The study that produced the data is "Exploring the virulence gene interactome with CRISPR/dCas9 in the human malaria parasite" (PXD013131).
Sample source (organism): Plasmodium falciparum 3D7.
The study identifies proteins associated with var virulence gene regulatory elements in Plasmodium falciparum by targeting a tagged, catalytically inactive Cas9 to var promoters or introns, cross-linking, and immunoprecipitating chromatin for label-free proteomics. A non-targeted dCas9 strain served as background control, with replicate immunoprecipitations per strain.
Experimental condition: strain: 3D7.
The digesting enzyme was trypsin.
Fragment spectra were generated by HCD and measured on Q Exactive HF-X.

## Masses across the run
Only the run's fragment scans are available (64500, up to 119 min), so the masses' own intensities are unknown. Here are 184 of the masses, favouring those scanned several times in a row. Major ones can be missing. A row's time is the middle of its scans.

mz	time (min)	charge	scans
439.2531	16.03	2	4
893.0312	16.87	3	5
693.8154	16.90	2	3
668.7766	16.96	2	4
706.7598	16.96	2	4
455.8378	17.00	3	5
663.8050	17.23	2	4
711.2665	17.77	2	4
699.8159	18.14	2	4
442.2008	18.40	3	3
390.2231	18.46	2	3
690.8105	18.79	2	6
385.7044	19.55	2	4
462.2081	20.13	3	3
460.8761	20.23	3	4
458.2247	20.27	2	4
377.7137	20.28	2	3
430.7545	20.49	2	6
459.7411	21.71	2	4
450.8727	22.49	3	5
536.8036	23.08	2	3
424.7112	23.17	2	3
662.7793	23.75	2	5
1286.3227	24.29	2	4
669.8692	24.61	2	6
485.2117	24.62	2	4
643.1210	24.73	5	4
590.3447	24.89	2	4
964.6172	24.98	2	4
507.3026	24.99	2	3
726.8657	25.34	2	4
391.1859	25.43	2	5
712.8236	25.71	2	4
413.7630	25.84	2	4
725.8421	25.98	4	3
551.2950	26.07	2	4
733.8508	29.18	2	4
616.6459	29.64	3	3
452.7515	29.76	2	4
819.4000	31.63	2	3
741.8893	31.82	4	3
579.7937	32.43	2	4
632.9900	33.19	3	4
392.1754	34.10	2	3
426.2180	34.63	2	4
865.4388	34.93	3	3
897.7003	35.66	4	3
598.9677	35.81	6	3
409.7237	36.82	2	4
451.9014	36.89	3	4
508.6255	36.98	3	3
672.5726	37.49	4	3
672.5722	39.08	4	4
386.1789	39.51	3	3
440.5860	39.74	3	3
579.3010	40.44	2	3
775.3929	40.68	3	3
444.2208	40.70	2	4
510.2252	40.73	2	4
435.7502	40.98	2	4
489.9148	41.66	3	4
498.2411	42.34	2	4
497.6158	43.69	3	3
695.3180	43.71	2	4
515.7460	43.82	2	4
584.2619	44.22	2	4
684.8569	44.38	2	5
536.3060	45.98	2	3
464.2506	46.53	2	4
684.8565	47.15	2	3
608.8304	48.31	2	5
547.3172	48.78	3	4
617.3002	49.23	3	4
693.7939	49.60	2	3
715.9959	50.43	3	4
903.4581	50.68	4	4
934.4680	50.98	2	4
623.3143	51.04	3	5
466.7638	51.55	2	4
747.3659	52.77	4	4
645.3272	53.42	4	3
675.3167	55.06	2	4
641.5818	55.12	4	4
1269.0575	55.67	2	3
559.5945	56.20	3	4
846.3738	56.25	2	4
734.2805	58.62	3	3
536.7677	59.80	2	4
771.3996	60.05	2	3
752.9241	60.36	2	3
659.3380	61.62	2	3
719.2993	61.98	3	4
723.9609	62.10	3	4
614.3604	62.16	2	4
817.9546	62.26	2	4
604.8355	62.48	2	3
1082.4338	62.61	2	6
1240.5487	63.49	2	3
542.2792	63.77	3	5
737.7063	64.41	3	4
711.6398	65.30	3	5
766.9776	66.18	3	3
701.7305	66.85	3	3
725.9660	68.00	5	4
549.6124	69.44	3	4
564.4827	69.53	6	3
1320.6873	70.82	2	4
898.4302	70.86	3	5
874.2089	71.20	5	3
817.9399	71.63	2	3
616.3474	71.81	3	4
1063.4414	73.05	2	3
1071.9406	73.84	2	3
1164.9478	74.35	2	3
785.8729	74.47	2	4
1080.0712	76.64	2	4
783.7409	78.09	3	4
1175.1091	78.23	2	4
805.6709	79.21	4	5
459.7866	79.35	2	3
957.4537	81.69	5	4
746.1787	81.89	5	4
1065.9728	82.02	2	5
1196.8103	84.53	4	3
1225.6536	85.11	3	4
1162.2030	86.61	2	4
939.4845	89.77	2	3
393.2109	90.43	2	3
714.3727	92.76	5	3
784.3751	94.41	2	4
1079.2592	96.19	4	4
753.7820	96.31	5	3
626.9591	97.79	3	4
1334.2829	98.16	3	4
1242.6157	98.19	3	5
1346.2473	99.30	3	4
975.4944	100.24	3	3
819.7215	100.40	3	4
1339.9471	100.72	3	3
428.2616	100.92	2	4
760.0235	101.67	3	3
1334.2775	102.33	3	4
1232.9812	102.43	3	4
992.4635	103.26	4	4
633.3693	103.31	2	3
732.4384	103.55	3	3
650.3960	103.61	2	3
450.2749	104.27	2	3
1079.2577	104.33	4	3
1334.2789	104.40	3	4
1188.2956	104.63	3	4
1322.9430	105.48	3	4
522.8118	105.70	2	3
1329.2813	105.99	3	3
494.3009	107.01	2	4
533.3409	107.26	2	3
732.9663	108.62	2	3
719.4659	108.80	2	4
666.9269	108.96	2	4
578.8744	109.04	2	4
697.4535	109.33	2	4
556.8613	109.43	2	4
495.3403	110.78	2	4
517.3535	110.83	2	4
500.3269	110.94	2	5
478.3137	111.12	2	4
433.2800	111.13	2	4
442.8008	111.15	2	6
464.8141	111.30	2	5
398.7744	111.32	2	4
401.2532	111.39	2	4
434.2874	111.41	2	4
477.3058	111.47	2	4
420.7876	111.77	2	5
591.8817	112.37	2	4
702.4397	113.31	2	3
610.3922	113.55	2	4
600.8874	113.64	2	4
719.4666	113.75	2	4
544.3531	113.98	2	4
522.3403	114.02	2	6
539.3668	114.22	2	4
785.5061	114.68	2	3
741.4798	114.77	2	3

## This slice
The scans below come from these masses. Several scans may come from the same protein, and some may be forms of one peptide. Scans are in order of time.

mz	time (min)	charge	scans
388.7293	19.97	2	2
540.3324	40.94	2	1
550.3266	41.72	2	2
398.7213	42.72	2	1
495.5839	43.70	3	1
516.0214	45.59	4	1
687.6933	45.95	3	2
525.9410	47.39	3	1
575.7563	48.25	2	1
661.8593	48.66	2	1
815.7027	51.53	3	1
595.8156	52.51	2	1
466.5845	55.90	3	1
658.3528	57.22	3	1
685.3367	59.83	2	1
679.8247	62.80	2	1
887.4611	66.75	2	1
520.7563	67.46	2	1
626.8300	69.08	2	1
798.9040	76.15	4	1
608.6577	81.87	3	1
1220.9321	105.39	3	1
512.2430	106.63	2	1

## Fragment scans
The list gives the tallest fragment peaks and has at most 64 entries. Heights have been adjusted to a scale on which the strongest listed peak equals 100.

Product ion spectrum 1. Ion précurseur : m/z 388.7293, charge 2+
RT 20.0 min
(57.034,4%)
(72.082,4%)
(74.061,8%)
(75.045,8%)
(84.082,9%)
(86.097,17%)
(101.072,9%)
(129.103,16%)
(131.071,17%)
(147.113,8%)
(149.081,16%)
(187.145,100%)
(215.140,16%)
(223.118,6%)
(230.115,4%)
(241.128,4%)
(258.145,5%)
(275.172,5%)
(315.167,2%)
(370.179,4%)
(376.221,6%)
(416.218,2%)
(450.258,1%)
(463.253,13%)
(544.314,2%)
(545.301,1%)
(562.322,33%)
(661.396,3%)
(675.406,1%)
Peak identities: 147.113 (y1 +K), 275.172 (y2 +Q), 376.221 (y3 +T), 463.253 (y4 +S), 562.322 (y5 +V), 675.406 (y6 +I), 215.140 (b2 +TI), 129.103 (y1-H2O), 258.145 (y2-NH3), 544.314 (y5-H2O), 74.061 (a1), 187.145 (a2), 230.115 (TQ internal), 416.218 (VSTQ internal), 72.082 (immonium V), 84.082 (immonium K-NH3), 86.097 (immonium L/I), 101.072 (immonium Q)
Rank 1: TIVSTQK (confident, 99%)
Source protein: 60S ribosomal protein L6, putative (PF3D7_1323100, Q8IE85)

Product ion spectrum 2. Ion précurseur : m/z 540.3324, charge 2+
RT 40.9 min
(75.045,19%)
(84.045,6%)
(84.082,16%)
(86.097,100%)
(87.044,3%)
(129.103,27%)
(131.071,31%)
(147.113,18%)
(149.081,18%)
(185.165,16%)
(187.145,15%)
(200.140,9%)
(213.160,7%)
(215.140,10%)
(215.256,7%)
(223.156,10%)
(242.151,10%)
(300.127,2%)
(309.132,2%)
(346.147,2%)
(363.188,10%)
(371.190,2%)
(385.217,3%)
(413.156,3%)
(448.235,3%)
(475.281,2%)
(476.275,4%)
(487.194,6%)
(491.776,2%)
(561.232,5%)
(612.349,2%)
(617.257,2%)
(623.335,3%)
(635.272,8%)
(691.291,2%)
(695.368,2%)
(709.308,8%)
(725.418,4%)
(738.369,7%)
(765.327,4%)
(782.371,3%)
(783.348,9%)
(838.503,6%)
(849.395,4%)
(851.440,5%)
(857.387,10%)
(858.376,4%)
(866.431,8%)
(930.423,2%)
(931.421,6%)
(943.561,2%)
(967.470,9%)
Peak identities: 147.113 (y1 +K), 385.217 (y3 +HT), 612.349 (y5 +NI), 725.418 (y6 +L), 838.503 (y7 +I), 242.151 (b2 +IQ), 129.103 (y1-H2O), 475.281 (y8-NH3++), 84.045 (immonium Q-NH3), 84.082 (immonium K-NH3), 86.097 (immonium L/I)
Rank 1: IQILNIHTK (confident, 98%)
Source protein: Vesicle-fusing ATPase (PF3D7_0303000, O77313)
Looks chimeric with: ITQDFISEK, charge 2, m/z 540.78; its peaks: 215.140 (b2), 363.188 (y3), 623.335 (y5), 738.369 (y6), 967.470 (y8)

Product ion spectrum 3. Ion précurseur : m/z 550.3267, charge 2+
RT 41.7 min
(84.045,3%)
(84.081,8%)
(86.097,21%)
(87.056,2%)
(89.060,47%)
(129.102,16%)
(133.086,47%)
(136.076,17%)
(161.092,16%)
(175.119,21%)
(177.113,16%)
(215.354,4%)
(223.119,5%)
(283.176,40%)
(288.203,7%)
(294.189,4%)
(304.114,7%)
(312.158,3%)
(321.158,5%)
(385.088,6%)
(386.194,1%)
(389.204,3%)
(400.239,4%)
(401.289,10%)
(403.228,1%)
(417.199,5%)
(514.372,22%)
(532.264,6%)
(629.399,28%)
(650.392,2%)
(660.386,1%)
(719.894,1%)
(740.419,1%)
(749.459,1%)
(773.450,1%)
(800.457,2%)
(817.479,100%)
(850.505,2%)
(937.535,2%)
Peak identities: 175.119 (y1 +R), 288.203 (y2 +I), 401.289 (y3 +I), 740.419 (y6-NH3), 84.045 (immonium E-H2O), 84.081 (immonium K-NH3), 86.097 (immonium L/I), 87.056 (immonium N)
Rank 1: KDVELNIIR (possible, 40%)
Source protein: GTPase Der (PF3D7_1217300, A0A144A297), if the peptide is right

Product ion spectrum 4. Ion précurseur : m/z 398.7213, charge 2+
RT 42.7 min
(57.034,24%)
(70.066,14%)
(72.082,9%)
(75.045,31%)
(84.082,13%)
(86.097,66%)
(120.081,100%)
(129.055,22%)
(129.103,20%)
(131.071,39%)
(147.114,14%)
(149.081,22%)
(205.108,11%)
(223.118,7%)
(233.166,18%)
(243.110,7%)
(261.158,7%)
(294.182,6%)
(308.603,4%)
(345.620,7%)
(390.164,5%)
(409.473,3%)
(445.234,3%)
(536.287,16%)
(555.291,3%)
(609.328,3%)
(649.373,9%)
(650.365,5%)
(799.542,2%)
Peak identities: 147.114 (y1 +K), 294.182 (y2 +F), 536.287 (y5 +GNA), 649.373 (y6 +L), 261.158 (b2 +FL), 129.103 (y1-H2O), 233.166 (a2), 243.110 (GNA internal), 84.082 (immonium K-NH3), 86.097 (immonium L/I), 120.081 (immonium F)
Rank 1: FLGNAFK (probable, 90%)
Source protein: ATP-dependent RNA helicase (PF3D7_0521700, Q8I3P6)

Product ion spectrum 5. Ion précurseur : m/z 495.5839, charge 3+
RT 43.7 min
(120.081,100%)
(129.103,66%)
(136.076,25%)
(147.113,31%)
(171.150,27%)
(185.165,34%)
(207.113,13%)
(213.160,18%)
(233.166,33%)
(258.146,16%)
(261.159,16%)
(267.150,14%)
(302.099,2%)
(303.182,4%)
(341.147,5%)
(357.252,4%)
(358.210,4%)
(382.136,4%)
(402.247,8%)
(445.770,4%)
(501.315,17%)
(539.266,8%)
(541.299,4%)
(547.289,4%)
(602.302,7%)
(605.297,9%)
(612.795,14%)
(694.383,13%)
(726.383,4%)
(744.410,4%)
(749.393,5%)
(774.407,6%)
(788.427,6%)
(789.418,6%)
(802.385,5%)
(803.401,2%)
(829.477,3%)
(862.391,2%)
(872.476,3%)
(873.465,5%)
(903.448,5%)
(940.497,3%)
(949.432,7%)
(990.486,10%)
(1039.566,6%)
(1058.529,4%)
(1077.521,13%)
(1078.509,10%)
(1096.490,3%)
Peak identities: 147.113 (y1 +K), 547.289 (y4 +RDE), 774.407 (y6 +NI), 903.448 (y7 +E), 990.486 (y8 +S), 1077.521 (y9 +S), 539.266 (y9++), 612.795 (y10++ +F), 261.159 (b2 +IF), 605.297 (b10++), 129.103 (y1-H2O), 258.146 (y2-H2O), 233.166 (a2), 120.081 (immonium F)
Rank 1: IFFSSENIRDEK (confident, 99%)
Source protein: ATP-dependent RNA helicase (PF3D7_0521700, Q8I3P6)

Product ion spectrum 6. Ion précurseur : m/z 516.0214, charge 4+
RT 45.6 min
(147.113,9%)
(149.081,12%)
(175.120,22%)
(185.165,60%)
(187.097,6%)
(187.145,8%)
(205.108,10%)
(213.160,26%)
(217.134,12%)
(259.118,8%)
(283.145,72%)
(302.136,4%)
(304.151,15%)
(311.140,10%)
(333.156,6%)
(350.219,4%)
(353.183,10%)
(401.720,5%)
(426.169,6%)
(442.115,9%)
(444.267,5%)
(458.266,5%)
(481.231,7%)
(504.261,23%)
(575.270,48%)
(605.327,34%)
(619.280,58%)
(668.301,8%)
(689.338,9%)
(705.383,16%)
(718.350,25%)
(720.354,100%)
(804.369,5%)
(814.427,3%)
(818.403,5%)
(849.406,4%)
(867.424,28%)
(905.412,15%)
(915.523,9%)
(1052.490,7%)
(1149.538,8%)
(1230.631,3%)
Peak identities: 175.120 (y1 +R), 504.261 (y4 +NNT), 619.280 (y5 +D), 718.350 (y6 +V), 213.160 (b2 +LV), 350.219 (b3 +H), 705.383 (b6 +AHF), 401.720 (b7++ +P), 915.523 (b8 +I), 458.266 (b8++), 1230.631 (b11 +NSN), 187.097 (y3-NH3++), 185.165 (a2)
Rank 1: LVHAHFPINSNIVDNNTR (confident, 99%)
Source protein: 60S ribosomal protein L6, putative (PF3D7_1323100, Q8IE85)
Looks chimeric with: LVADPFTDHYQNK, charge 3, m/z 516.59; its peaks: 147.113 (y1), 689.338 (y5), 804.369 (y6), 905.412 (y7), 1149.538 (y9)

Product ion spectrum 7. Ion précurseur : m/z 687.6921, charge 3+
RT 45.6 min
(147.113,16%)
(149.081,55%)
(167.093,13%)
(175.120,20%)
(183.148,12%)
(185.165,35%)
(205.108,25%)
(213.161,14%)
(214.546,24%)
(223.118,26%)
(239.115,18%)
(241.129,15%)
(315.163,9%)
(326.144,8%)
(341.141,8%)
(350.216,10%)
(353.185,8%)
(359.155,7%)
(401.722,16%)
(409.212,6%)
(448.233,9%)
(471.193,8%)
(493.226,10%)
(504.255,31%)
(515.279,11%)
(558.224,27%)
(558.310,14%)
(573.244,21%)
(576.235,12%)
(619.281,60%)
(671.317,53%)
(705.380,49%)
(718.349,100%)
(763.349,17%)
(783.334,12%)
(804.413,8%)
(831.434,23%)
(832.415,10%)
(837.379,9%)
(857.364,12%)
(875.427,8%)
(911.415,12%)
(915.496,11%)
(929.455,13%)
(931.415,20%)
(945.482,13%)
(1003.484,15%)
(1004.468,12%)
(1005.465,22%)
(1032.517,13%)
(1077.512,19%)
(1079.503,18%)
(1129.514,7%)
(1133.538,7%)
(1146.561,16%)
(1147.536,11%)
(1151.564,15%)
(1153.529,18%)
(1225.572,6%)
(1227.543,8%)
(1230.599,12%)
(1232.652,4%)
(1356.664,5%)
The same neutral mass as scan 6, in a different charge state and at about the same time. The peaks in common include scan 6's b2, b3, b6, b7++, y1, y4, y5 and y6.
Peak identities: 175.120 (y1 +R), 504.255 (y4 +NNT), 619.281 (y5 +D), 718.349 (y6 +V), 831.434 (y7 +I), 945.482 (y8 +N), 1032.517 (y9 +S), 1146.561 (y10 +N), 1356.664 (y12 +PI), 213.161 (b2 +LV), 350.216 (b3 +H), 558.310 (b5 +AH), 705.380 (b6 +F), 401.722 (b7++ +P), 515.279 (b9++ +IN), 1129.514 (y10-NH3), 185.165 (a2)
Rank 1: LVHAHFPINSNIVDNNTR (confident, 99%)
Source protein: 60S ribosomal protein L6, putative (PF3D7_1323100, Q8IE85)

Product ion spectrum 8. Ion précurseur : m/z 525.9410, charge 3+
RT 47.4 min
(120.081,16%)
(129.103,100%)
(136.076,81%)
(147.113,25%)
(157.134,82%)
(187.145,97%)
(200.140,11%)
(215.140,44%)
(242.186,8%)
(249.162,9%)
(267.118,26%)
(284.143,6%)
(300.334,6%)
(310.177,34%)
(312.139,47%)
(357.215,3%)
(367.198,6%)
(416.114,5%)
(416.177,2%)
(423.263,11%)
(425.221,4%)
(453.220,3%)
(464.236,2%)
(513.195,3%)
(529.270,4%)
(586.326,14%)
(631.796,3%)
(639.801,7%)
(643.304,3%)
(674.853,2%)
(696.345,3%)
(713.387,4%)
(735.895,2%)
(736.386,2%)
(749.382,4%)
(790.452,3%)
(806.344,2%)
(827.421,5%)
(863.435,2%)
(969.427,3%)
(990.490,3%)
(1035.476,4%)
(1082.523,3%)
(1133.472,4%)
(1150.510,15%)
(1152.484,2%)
Peak identities: 147.113 (y1 +K), 310.177 (y2 +Y), 423.263 (y3 +I), 586.326 (y4 +Y), 749.382 (y5 +Y), 863.435 (y6 +N), 1035.476 (y8 +GD), 1150.510 (y9 +D), 639.801 (y10++ +K), 696.345 (y11++ +L), 713.387 (b7), 827.421 (b8 +N), 990.490 (b9 +Y), 129.103 (y1-H2O), 1133.472 (y9-NH3), 157.134 (a2), 242.186 (LK internal), 357.215 (LKD internal), 416.177 (KDGD internal), 136.076 (immonium Y)
Rank 1: AILKDGDNYYIYK (confident, 99%)
Source protein: Prodrug activation and resistance esterase (PF3D7_0709700, Q8IBZ2)

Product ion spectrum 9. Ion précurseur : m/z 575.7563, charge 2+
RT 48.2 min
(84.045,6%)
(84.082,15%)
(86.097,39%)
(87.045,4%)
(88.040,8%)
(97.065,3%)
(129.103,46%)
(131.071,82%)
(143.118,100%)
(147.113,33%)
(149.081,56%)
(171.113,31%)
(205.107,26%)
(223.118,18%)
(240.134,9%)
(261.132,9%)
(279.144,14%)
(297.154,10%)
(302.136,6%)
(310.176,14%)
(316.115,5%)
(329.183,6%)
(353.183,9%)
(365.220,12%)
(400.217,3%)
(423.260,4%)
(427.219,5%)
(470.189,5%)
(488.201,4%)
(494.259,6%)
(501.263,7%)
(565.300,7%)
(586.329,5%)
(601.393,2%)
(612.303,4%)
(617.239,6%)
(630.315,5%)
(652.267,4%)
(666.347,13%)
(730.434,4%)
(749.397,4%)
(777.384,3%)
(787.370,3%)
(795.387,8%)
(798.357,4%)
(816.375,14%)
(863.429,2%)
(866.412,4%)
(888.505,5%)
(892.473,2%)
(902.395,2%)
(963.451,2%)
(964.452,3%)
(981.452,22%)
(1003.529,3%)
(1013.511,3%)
Compared with scan 8, the neutral mass is about 425.30 Da lighter. Recurring here: scan 8's y1, y2, y3, y4 and y6.
Peak identities: 147.113 (y1 +K), 310.176 (y2 +Y), 423.260 (y3 +I), 586.329 (y4 +Y), 863.429 (y6 +NY), 129.103 (y1-H2O), 88.040 (a1), 84.082 (immonium K-NH3), 86.097 (immonium L/I)
Rank 1: DGDNYYIYK (probable, 90%)
Source protein: Prodrug activation and resistance esterase (PF3D7_0709700, Q8IBZ2)

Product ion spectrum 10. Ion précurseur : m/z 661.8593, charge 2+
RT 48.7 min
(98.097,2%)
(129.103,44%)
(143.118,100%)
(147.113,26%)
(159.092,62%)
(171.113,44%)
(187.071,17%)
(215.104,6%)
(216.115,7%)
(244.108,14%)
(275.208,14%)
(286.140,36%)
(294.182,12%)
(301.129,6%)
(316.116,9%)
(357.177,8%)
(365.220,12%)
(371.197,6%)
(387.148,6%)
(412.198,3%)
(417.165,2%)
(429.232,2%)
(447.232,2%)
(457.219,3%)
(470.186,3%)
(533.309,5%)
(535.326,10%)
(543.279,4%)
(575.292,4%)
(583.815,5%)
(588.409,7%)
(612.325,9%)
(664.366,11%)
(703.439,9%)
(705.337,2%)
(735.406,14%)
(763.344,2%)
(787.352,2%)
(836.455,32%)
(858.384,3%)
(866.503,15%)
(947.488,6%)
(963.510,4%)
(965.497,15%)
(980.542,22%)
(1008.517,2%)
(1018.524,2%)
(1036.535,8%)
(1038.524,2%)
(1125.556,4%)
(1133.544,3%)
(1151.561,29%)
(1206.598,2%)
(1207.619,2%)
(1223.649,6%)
Peak identities: 147.113 (y1 +K), 275.208 (y2 +K), 588.409 (y5 +TLV), 703.439 (y6 +D), 866.503 (y7 +Y), 980.542 (y8 +N), 583.815 (y9++ +W), 1223.649 (y10 +G), 612.325 (y10++), 457.219 (b4), 963.510 (y8-NH3), 129.103 (a2), 429.232 (DTLV internal), 159.092 (immonium W)
Rank 1: VGWNYDTLVKK (confident, 99%)
Source protein: 60S ribosomal protein L13, putative (PF3D7_1004000, Q8IJZ7)

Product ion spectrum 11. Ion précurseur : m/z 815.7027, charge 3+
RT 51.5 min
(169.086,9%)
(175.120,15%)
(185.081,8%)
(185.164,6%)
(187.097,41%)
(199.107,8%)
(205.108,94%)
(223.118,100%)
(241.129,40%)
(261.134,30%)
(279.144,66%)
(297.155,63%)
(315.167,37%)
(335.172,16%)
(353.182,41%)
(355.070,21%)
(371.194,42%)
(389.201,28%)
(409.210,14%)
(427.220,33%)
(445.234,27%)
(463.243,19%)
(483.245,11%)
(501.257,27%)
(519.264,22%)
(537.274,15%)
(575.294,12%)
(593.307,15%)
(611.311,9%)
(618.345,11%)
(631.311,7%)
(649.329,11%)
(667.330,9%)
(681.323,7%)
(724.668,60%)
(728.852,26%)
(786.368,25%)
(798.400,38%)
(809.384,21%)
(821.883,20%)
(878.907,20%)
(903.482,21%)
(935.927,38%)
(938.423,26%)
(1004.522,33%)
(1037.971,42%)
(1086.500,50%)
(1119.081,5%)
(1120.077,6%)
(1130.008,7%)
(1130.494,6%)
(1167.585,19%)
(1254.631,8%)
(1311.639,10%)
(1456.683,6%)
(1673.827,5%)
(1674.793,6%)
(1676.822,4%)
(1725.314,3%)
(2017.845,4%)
Peak identities: 175.120 (y1 +R), 1456.683 (y11), 728.852 (y11++), 786.368 (y12++ +D), 821.883 (y13++ +A), 878.907 (y14++ +N), 935.927 (y15++ +N), 1037.971 (y17++ +GF), 1086.500 (y18++ +P), 724.668 (y18+++), 1130.008 (y19++ +S)
Rank 1: WSPGFNNADNQNLSYNRYER (probable, 90%)
Source protein: Vesicle-fusing ATPase (PF3D7_0303000, O77313)

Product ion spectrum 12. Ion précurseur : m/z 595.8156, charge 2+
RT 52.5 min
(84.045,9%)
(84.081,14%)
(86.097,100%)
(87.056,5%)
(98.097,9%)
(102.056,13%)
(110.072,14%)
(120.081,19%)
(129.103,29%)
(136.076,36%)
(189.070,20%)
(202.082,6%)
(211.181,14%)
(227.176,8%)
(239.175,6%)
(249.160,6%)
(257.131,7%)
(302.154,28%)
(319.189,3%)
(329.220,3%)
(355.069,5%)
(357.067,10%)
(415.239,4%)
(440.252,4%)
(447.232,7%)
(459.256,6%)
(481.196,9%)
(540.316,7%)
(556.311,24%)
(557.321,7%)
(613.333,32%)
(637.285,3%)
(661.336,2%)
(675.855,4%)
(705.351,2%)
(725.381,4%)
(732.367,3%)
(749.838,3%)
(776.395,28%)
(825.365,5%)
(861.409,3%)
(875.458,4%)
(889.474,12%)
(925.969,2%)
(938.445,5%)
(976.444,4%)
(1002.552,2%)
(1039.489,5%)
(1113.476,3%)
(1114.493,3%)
Peak identities: 459.256 (y5), 556.311 (y6 +P), 613.333 (y7 +G), 776.395 (y8 +Y), 889.474 (y9 +L), 1002.552 (y10 +I), 189.070 (b2 +GM), 302.154 (b3 +I), 415.239 (b4 +L), 129.103 (y1-H2O), 227.176 (IL internal), 84.081 (immonium K-NH3), 86.097 (immonium L/I), 136.076 (immonium Y)
Rank 1: GMILYGPPGTGK (confident, 99%)
Source protein: Vesicle-fusing ATPase (PF3D7_0303000, O77313)

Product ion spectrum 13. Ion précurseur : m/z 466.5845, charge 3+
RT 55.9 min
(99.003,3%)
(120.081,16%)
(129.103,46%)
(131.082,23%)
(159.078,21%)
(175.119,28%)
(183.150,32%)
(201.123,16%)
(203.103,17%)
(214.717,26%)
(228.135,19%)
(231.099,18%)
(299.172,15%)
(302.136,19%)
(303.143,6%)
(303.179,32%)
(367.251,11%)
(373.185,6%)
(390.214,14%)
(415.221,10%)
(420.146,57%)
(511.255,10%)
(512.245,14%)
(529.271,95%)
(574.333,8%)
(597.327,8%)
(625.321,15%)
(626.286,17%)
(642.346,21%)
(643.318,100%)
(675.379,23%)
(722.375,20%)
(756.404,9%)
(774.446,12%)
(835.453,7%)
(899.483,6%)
Peak identities: 175.119 (y1 +R), 303.179 (y2 +Q), 643.318 (y5 +NPE), 756.404 (y6 +I), 231.099 (b2 +TE), 302.136 (b3 +A), 415.221 (b4 +L), 642.346 (b6 +NL), 626.286 (y5-NH3), 511.255 (b5-H2O), 625.321 (b6-NH3), 203.103 (a2), 228.135 (LN internal), 299.172 (ALN internal)
Rank 1: TEALNLINPEQR (confident, 99%)
Source protein: 60S ribosomal protein L13, putative (PF3D7_1004000, Q8IJZ7)

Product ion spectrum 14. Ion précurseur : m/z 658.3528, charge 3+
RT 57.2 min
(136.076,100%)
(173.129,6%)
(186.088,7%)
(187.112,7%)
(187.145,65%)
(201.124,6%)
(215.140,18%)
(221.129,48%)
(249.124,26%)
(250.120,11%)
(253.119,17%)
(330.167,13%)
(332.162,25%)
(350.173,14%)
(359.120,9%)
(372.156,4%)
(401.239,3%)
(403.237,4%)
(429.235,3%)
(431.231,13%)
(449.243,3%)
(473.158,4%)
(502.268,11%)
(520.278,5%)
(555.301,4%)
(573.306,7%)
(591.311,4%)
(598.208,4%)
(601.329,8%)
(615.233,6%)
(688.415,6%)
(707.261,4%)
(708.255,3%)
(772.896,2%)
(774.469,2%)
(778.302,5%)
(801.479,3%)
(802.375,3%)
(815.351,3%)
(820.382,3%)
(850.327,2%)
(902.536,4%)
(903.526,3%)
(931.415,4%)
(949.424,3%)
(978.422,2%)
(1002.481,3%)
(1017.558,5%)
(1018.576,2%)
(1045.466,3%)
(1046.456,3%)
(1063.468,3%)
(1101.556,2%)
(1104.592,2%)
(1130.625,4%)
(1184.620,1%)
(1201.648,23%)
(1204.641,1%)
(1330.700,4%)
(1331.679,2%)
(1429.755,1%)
Peak identities: 801.479 (y7), 902.536 (y8 +T), 1017.558 (y9 +D), 1104.592 (y10 +S), 1201.648 (y11 +P), 601.329 (y11++), 1330.700 (y12 +E), 1429.755 (y13 +V), 772.896 (y14++ +D), 215.140 (b2 +TI), 201.124 (y2-NH3), 1184.620 (y11-NH3), 187.145 (a2), 330.167 (TLD internal), 429.235 (TLDV internal)
Rank 1: TITLDVEPSDTIENVKAK (confident, 99%)
Source protein: Ubiquitin-60S ribosomal protein L40 (PF3D7_1365900, Q8ID50)

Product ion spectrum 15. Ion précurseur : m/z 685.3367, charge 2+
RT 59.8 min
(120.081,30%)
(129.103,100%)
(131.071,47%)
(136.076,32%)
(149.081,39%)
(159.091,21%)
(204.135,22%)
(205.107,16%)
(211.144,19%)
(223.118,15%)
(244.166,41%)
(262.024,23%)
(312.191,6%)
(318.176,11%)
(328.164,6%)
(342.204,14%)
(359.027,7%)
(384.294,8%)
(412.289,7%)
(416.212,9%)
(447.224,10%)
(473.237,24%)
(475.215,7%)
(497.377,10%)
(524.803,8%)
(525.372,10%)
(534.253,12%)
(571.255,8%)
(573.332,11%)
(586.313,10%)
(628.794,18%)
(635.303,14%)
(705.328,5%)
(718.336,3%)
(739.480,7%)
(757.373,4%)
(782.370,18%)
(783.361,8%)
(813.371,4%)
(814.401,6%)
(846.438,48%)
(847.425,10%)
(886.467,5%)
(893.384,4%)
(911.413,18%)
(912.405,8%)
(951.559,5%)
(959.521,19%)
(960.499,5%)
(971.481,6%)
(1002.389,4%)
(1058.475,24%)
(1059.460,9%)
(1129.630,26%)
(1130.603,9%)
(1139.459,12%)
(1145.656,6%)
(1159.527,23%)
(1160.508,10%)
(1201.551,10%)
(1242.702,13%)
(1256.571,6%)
Peak identities: 204.135 (y2 +GK), 318.176 (y3 +N), 447.224 (y4 +E), 534.253 (y5 +S), 635.303 (y6 +T), 782.370 (y7 +F), 911.413 (y8 +E), 1058.475 (y9 +F), 1159.527 (y10 +T), 1256.571 (y11 +P), 628.794 (y11++), 211.144 (b2 +LP), 312.191 (b3 +T), 129.103 (y1-H2O), 893.384 (y8-H2O), 571.255 (y10-H2O++), 120.081 (immonium F)
Rank 1: LPTFEFTSENGK (confident, 99%)
Source protein: Plasmepsin II (PMII, Q8I6V3)
Looks chimeric with: KLGILPYLGPDGK, charge 2, m/z 685.91; its peaks: 412.289 (b4), 416.212 (y4), 473.237 (y5), 525.372 (b5), 846.438 (y8), 959.521 (y9), 1129.630 (y11)

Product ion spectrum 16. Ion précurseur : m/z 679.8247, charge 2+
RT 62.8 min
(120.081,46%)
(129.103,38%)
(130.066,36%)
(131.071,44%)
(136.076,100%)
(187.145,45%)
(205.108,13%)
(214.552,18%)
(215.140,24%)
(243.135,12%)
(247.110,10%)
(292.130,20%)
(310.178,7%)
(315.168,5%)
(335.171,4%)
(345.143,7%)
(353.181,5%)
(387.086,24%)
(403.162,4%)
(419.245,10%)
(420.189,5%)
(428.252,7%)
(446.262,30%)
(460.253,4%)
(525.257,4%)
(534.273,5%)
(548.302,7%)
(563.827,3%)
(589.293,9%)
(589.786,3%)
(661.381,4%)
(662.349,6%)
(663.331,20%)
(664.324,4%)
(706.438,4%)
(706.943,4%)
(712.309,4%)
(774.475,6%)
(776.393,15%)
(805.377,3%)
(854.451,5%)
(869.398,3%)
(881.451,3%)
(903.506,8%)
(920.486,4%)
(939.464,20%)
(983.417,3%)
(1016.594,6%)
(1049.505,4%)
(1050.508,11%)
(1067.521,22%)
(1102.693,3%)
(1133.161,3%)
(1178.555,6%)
Peak identities: 419.245 (y3 +MLR), 534.273 (y4 +D), 776.393 (y6 +IE), 939.464 (y7 +Y), 1067.521 (y8 +Q), 292.130 (b2 +YQ), 420.189 (b3 +Q), 1049.505 (y8-H2O), 525.257 (y8-H2O++), 1178.555 (y9-NH3), 589.293 (y9-H2O++), 589.786 (y9-NH3++), 403.162 (b3-NH3), 136.076 (immonium Y)
Rank 1: YQQYIEDMLR (confident, 99%)
Source protein: DNA-directed RNA polymerase II subunit RPB7, putative (PF3D7_1027400, Q8IJC9)

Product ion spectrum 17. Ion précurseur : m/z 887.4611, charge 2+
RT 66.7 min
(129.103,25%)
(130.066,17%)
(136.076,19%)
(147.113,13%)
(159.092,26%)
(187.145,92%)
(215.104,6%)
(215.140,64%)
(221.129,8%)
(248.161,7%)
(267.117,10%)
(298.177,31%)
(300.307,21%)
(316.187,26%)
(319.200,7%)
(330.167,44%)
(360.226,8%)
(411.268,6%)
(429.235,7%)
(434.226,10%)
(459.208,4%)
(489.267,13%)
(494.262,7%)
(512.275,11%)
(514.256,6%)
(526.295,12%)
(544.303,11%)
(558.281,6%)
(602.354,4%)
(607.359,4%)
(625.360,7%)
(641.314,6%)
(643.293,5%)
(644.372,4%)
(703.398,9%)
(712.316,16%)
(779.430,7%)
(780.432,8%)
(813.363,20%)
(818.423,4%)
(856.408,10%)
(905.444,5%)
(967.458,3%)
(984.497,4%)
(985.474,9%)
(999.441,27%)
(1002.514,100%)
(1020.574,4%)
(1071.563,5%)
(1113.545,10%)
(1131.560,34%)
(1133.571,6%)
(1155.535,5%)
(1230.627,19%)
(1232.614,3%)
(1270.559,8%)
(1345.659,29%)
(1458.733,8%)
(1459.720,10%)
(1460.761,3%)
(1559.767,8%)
Compared with scan 14, this peptide measures about 199.13 Da lighter. Shared peaks include that scan's b2. Shifted by that mass: that scan's y7 to 602.354 (y5 here), y8 to 703.398 (y6 here), y9 to 818.423 (y7 here), y10 to 905.444 (y8 here), y11 to 1002.514 (y9 here).
Peak identities: 147.113 (y1 +K), 360.226 (y3 +NV), 489.267 (y4 +E), 602.354 (y5 +I), 703.398 (y6 +T), 818.423 (y7 +D), 905.444 (y8 +S), 1002.514 (y9 +P), 1131.560 (y10 +E), 1230.627 (y11 +V), 1345.659 (y12 +D), 1458.733 (y13 +L), 1559.767 (y14 +T), 215.140 (b2 +TI), 316.187 (b3 +T), 544.303 (b5 +LD), 129.103 (y1-H2O), 984.497 (y9-H2O), 985.474 (y9-NH3), 1113.545 (y10-H2O), 298.177 (b3-H2O), 411.268 (b4-H2O), 526.295 (b5-H2O), 625.360 (b6-H2O), 187.145 (a2), 215.104 (DV internal), 330.167 (TLD internal), 429.235 (TLDV internal), 459.208 (DTIE internal), 514.256 (PSDTI internal), 643.293 (PSDTIE internal)
Rank 1: TITLDVEPSDTIENVK (confident, 99%)
Source protein: Ubiquitin-60S ribosomal protein L40 (PF3D7_1365900, Q8ID50)

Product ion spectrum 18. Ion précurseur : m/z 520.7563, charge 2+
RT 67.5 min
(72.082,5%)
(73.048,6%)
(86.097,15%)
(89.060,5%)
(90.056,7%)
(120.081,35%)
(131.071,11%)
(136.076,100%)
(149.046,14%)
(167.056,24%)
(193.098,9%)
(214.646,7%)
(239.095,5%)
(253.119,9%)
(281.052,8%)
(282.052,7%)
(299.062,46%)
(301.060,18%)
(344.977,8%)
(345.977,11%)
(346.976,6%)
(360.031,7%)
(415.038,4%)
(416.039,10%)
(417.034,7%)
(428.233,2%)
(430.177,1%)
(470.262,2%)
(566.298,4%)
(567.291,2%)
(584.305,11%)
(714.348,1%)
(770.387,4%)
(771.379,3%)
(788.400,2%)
Peak identities: 90.056 (y1 +A), 253.119 (y2 +Y), 470.262 (b4), 584.305 (b5 +N), 788.400 (b7 +FG), 566.298 (b5-H2O), 714.348 (b6-NH3), 770.387 (b7-H2O), 72.082 (immonium V), 86.097 (immonium L/I), 120.081 (immonium F), 136.076 (immonium Y)
Rank 1: QVLENFGYA (confident, 99%)
Source protein: 60S ribosomal protein L13, putative (PF3D7_1004000, Q8IJZ7)

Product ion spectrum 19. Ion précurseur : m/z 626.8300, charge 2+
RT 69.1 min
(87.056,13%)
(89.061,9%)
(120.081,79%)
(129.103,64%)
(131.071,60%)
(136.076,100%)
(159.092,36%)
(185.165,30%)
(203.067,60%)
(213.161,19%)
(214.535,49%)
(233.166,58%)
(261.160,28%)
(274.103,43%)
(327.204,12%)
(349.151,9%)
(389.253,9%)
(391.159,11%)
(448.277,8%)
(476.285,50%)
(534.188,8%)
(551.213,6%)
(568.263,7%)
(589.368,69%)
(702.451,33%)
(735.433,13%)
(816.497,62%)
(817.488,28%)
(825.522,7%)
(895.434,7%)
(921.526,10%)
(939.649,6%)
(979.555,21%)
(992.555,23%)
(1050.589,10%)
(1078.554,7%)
Peak identities: 389.253 (y3 +TLR), 476.285 (y4 +S), 589.368 (y5 +L), 702.451 (y6 +I), 816.497 (y7 +N), 979.555 (y8 +Y), 1050.589 (y9 +A), 203.067 (b2 +SD), 274.103 (b3 +A), 551.213 (b5 +YN), 1078.554 (b10), 534.188 (b5-NH3), 349.151 (AYN internal), 87.056 (immonium N), 136.076 (immonium Y)
Rank 1: SDAYNILSTLR (confident, 99%)
Source protein: Myosin F, putative (PF3D7_1329100, Q8IE50)

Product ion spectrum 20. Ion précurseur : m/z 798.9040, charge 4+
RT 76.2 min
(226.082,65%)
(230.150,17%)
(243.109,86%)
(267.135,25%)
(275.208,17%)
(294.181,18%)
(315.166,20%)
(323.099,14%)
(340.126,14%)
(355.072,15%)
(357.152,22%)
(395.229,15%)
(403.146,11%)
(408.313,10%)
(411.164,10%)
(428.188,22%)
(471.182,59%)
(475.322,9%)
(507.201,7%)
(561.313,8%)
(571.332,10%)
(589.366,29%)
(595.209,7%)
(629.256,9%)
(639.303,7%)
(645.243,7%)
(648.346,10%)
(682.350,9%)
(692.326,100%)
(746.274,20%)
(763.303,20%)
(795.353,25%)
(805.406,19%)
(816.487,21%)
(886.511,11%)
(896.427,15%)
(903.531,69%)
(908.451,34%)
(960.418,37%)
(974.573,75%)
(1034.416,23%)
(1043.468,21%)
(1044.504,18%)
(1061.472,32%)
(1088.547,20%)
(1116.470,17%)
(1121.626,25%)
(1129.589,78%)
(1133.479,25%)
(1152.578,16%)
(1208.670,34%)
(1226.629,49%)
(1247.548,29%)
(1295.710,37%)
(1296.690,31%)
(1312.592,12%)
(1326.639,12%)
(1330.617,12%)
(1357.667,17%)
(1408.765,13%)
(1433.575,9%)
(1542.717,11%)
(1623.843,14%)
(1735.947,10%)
Peak identities: 275.208 (y2 +KK), 475.322 (y4 +SI), 589.366 (y5 +N), 816.487 (y7 +NI), 903.531 (y8 +S), 974.573 (y9 +A), 1121.626 (y10 +F), 561.313 (y10++), 1208.670 (y11 +S), 1295.710 (y12 +S), 648.346 (y12++), 1408.765 (y13 +L), 1735.947 (y16 +IDV), 1088.547 (y20++), 1152.578 (y21++ +Q), 243.109 (b2 +NQ), 357.152 (b3 +N), 428.188 (b4 +A), 629.256 (b6 +NS), 886.511 (y8-NH3), 226.082 (b2-NH3), 340.126 (b3-NH3), 411.164 (b4-NH3), 315.166 (NSI internal)
Rank 1: NQNANSIFQESSHIDVLSSFASNINSIKK (confident, 99%)
Source protein: ATP-dependent RNA helicase (PF3D7_0521700, Q8I3P6)

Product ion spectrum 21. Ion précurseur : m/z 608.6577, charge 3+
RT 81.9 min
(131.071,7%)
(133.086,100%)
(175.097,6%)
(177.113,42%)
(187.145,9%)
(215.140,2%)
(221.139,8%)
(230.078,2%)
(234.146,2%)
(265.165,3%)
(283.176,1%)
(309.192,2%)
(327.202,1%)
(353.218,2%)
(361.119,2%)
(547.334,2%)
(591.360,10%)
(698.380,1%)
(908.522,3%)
Peak identities: 234.146 (y2 +SK), 698.380 (y6), 908.522 (y8 +PI), 215.140 (b2 +TI), 187.145 (a2)
Rank 1: TINDMLEVPIHVLDSK (probable, 90%)
Source protein: ATP-dependent RNA helicase (PF3D7_0521700, Q8I3P6)

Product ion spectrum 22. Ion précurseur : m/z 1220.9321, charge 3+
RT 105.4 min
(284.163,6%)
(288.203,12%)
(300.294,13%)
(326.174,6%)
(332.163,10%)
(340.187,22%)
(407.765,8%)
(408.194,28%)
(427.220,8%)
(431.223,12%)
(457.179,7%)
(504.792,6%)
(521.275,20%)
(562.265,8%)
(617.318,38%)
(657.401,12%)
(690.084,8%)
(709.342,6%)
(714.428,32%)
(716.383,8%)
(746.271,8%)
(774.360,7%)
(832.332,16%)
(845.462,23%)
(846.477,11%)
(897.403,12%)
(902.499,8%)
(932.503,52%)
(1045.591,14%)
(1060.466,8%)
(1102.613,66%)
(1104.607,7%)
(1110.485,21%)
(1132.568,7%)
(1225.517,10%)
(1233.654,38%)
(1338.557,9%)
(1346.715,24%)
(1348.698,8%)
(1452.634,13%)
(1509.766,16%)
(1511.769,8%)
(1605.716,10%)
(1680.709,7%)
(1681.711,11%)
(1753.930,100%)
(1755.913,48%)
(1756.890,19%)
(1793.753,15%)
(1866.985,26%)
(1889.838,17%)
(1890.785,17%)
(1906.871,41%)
Peak identities: 288.203 (y2 +LR), 657.401 (y6), 714.428 (y7 +G), 845.462 (y8 +M), 932.503 (y9 +S), 1045.591 (y10 +L), 1102.613 (y11 +G), 1233.654 (y12 +M), 617.318 (y12++), 1346.715 (y13 +I), 1509.766 (y14 +Y), 1753.930 (y16 +PF), 1866.985 (y17 +L), 1104.607 (y20++ +NNI), 1110.485 (b10), 1338.557 (b12 +NN), 1452.634 (b13 +N), 1680.709 (b15 +NN), 1793.753 (b16 +I), 897.403 (b16++), 1906.871 (b17 +L), 832.332 (b15-NH3++), 1889.838 (b17-NH3), 332.163 (LSM internal), 408.194 (PFY internal), 457.179 (NNNN internal), 521.275 (LPFY internal), 709.342 (PFYIMG internal), 1681.711 (b15 13C)
Rank 1: DNNSSLHDNINNNNNILPFYIMGLSMGGNVVLR at M+1 (confident, 99%)
Source protein: Prodrug activation and resistance esterase (PF3D7_0709700, Q8IBZ2)

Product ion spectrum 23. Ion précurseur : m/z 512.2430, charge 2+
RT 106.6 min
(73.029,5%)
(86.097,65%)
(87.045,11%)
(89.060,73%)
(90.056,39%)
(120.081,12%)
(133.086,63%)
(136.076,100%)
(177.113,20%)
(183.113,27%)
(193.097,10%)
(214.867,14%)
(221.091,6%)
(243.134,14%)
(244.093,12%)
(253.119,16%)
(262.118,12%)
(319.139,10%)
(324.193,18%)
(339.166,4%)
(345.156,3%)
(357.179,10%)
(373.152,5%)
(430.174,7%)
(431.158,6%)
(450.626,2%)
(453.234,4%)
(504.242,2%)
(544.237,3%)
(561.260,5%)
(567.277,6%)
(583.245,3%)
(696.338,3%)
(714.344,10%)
Relative to scan 18, the neutral mass is about 17.03 Da lighter. Recurring here: that scan's y1 and y2. Moved by the same mass: that scan's b4 to 453.234, b5 to 567.277.
Peak identities: 90.056 (y1 +A), 253.119 (y2 +Y), 324.193 (b3 +(pyro)-QVL), 453.234 (b4 +E), 567.277 (b5 +N), 714.344 (b6 +F), 193.097 (b2-H2O), 696.338 (b6-H2O), 183.113 (a2), 221.091 (GY internal), 243.134 (LE internal), 244.093 (EN internal), 262.118 (NF internal), 319.139 (NFG internal), 339.166 (LEN-H2O internal), 357.179 (LEN internal), 504.242 (LENF internal), 86.097 (immonium L/I), 120.081 (immonium F), 136.076 (immonium Y)
Rank 1: (pyro)-QVLENFGYA (confident, 99%)
Source protein: 60S ribosomal protein L13, putative (PF3D7_1004000, Q8IJZ7)

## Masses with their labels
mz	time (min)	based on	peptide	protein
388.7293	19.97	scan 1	TIVSTQK	60S ribosomal protein L6, putative (Q8IE85)
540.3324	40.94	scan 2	IQILNIHTK	Vesicle-fusing ATPase (O77313)
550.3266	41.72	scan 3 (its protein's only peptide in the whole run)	KDVELNIIR (only a guess)	GTPase Der (A0A144A297), if the peptide is right (rests on one peptide)
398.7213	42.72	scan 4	FLGNAFK	ATP-dependent RNA helicase (Q8I3P6)
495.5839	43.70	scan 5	IFFSSENIRDEK	ATP-dependent RNA helicase (Q8I3P6)
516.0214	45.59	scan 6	LVHAHFPINSNIVDNNTR	60S ribosomal protein L6, putative (Q8IE85)
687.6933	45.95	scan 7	LVHAHFPINSNIVDNNTR	60S ribosomal protein L6, putative (Q8IE85)
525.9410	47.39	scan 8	AILKDGDNYYIYK	Prodrug activation and resistance esterase (Q8IBZ2)
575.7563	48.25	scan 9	DGDNYYIYK	Prodrug activation and resistance esterase (Q8IBZ2)
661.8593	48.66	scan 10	VGWNYDTLVKK	60S ribosomal protein L13, putative (Q8IJZ7)
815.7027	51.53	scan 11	WSPGFNNADNQNLSYNRYER	Vesicle-fusing ATPase (O77313)
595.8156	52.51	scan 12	GMILYGPPGTGK	Vesicle-fusing ATPase (O77313)
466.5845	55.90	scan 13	TEALNLINPEQR	60S ribosomal protein L13, putative (Q8IJZ7)
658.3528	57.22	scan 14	TITLDVEPSDTIENVKAK	Ubiquitin-60S ribosomal protein L40 (Q8ID50)
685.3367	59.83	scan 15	LPTFEFTSENGK	PMII
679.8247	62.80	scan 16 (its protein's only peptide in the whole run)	YQQYIEDMLR	DNA-directed RNA polymerase II subunit RPB7, putative (Q8IJC9) (rests on one peptide)
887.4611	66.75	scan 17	TITLDVEPSDTIENVK	Ubiquitin-60S ribosomal protein L40 (Q8ID50)
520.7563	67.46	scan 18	QVLENFGYA	60S ribosomal protein L13, putative (Q8IJZ7)
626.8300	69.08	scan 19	SDAYNILSTLR	Myosin F, putative (Q8IE50)
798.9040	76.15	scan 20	NQNANSIFQESSHIDVLSSFASNINSIKK	ATP-dependent RNA helicase (Q8I3P6)
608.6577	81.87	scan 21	TINDMLEVPIHVLDSK	ATP-dependent RNA helicase (Q8I3P6)
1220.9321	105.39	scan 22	DNNSSLHDNINNNNNILPFYIMGLSMGGNVVLR at M+1	Prodrug activation and resistance esterase (Q8IBZ2)
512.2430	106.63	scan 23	(pyro)-QVLENFGYA	60S ribosomal protein L13, putative (Q8IJZ7)

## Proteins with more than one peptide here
- Scans 1, 6 and 7: 2 peptides of 60S ribosomal protein L6, putative (PF3D7_1323100, Q8IE85). These scans cover residues 3-9 and 93-110 of its 190 residues.
- Scans 2, 11 and 12: 3 peptides of Vesicle-fusing ATPase (PF3D7_0303000, O77313). These scans cover residues 191-210, 289-300 and 439-447 of its 783 residues.
- Scans 4, 5, 20 and 21: 4 peptides of ATP-dependent RNA helicase (PF3D7_0521700, Q8I3P6). These scans cover residues 229-235, 294-305, 753-768 and 796-824 of its 841 residues.
- Scans 8, 9 and 22: 3 peptides of Prodrug activation and resistance esterase (PF3D7_0709700, Q8IBZ2). These scans cover residues 80-92 and 155-187 of its 368 residues.
- Scans 10, 13, 18 and 23: 3 peptides of 60S ribosomal protein L13, putative (PF3D7_1004000, Q8IJZ7). These scans cover residues 144-154 and 182-202 of its 202 residues.
- Scans 14 and 17: 2 peptides of Ubiquitin-60S ribosomal protein L40 (PF3D7_1365900, Q8ID50). These scans cover residues 12-29 of its 128 residues.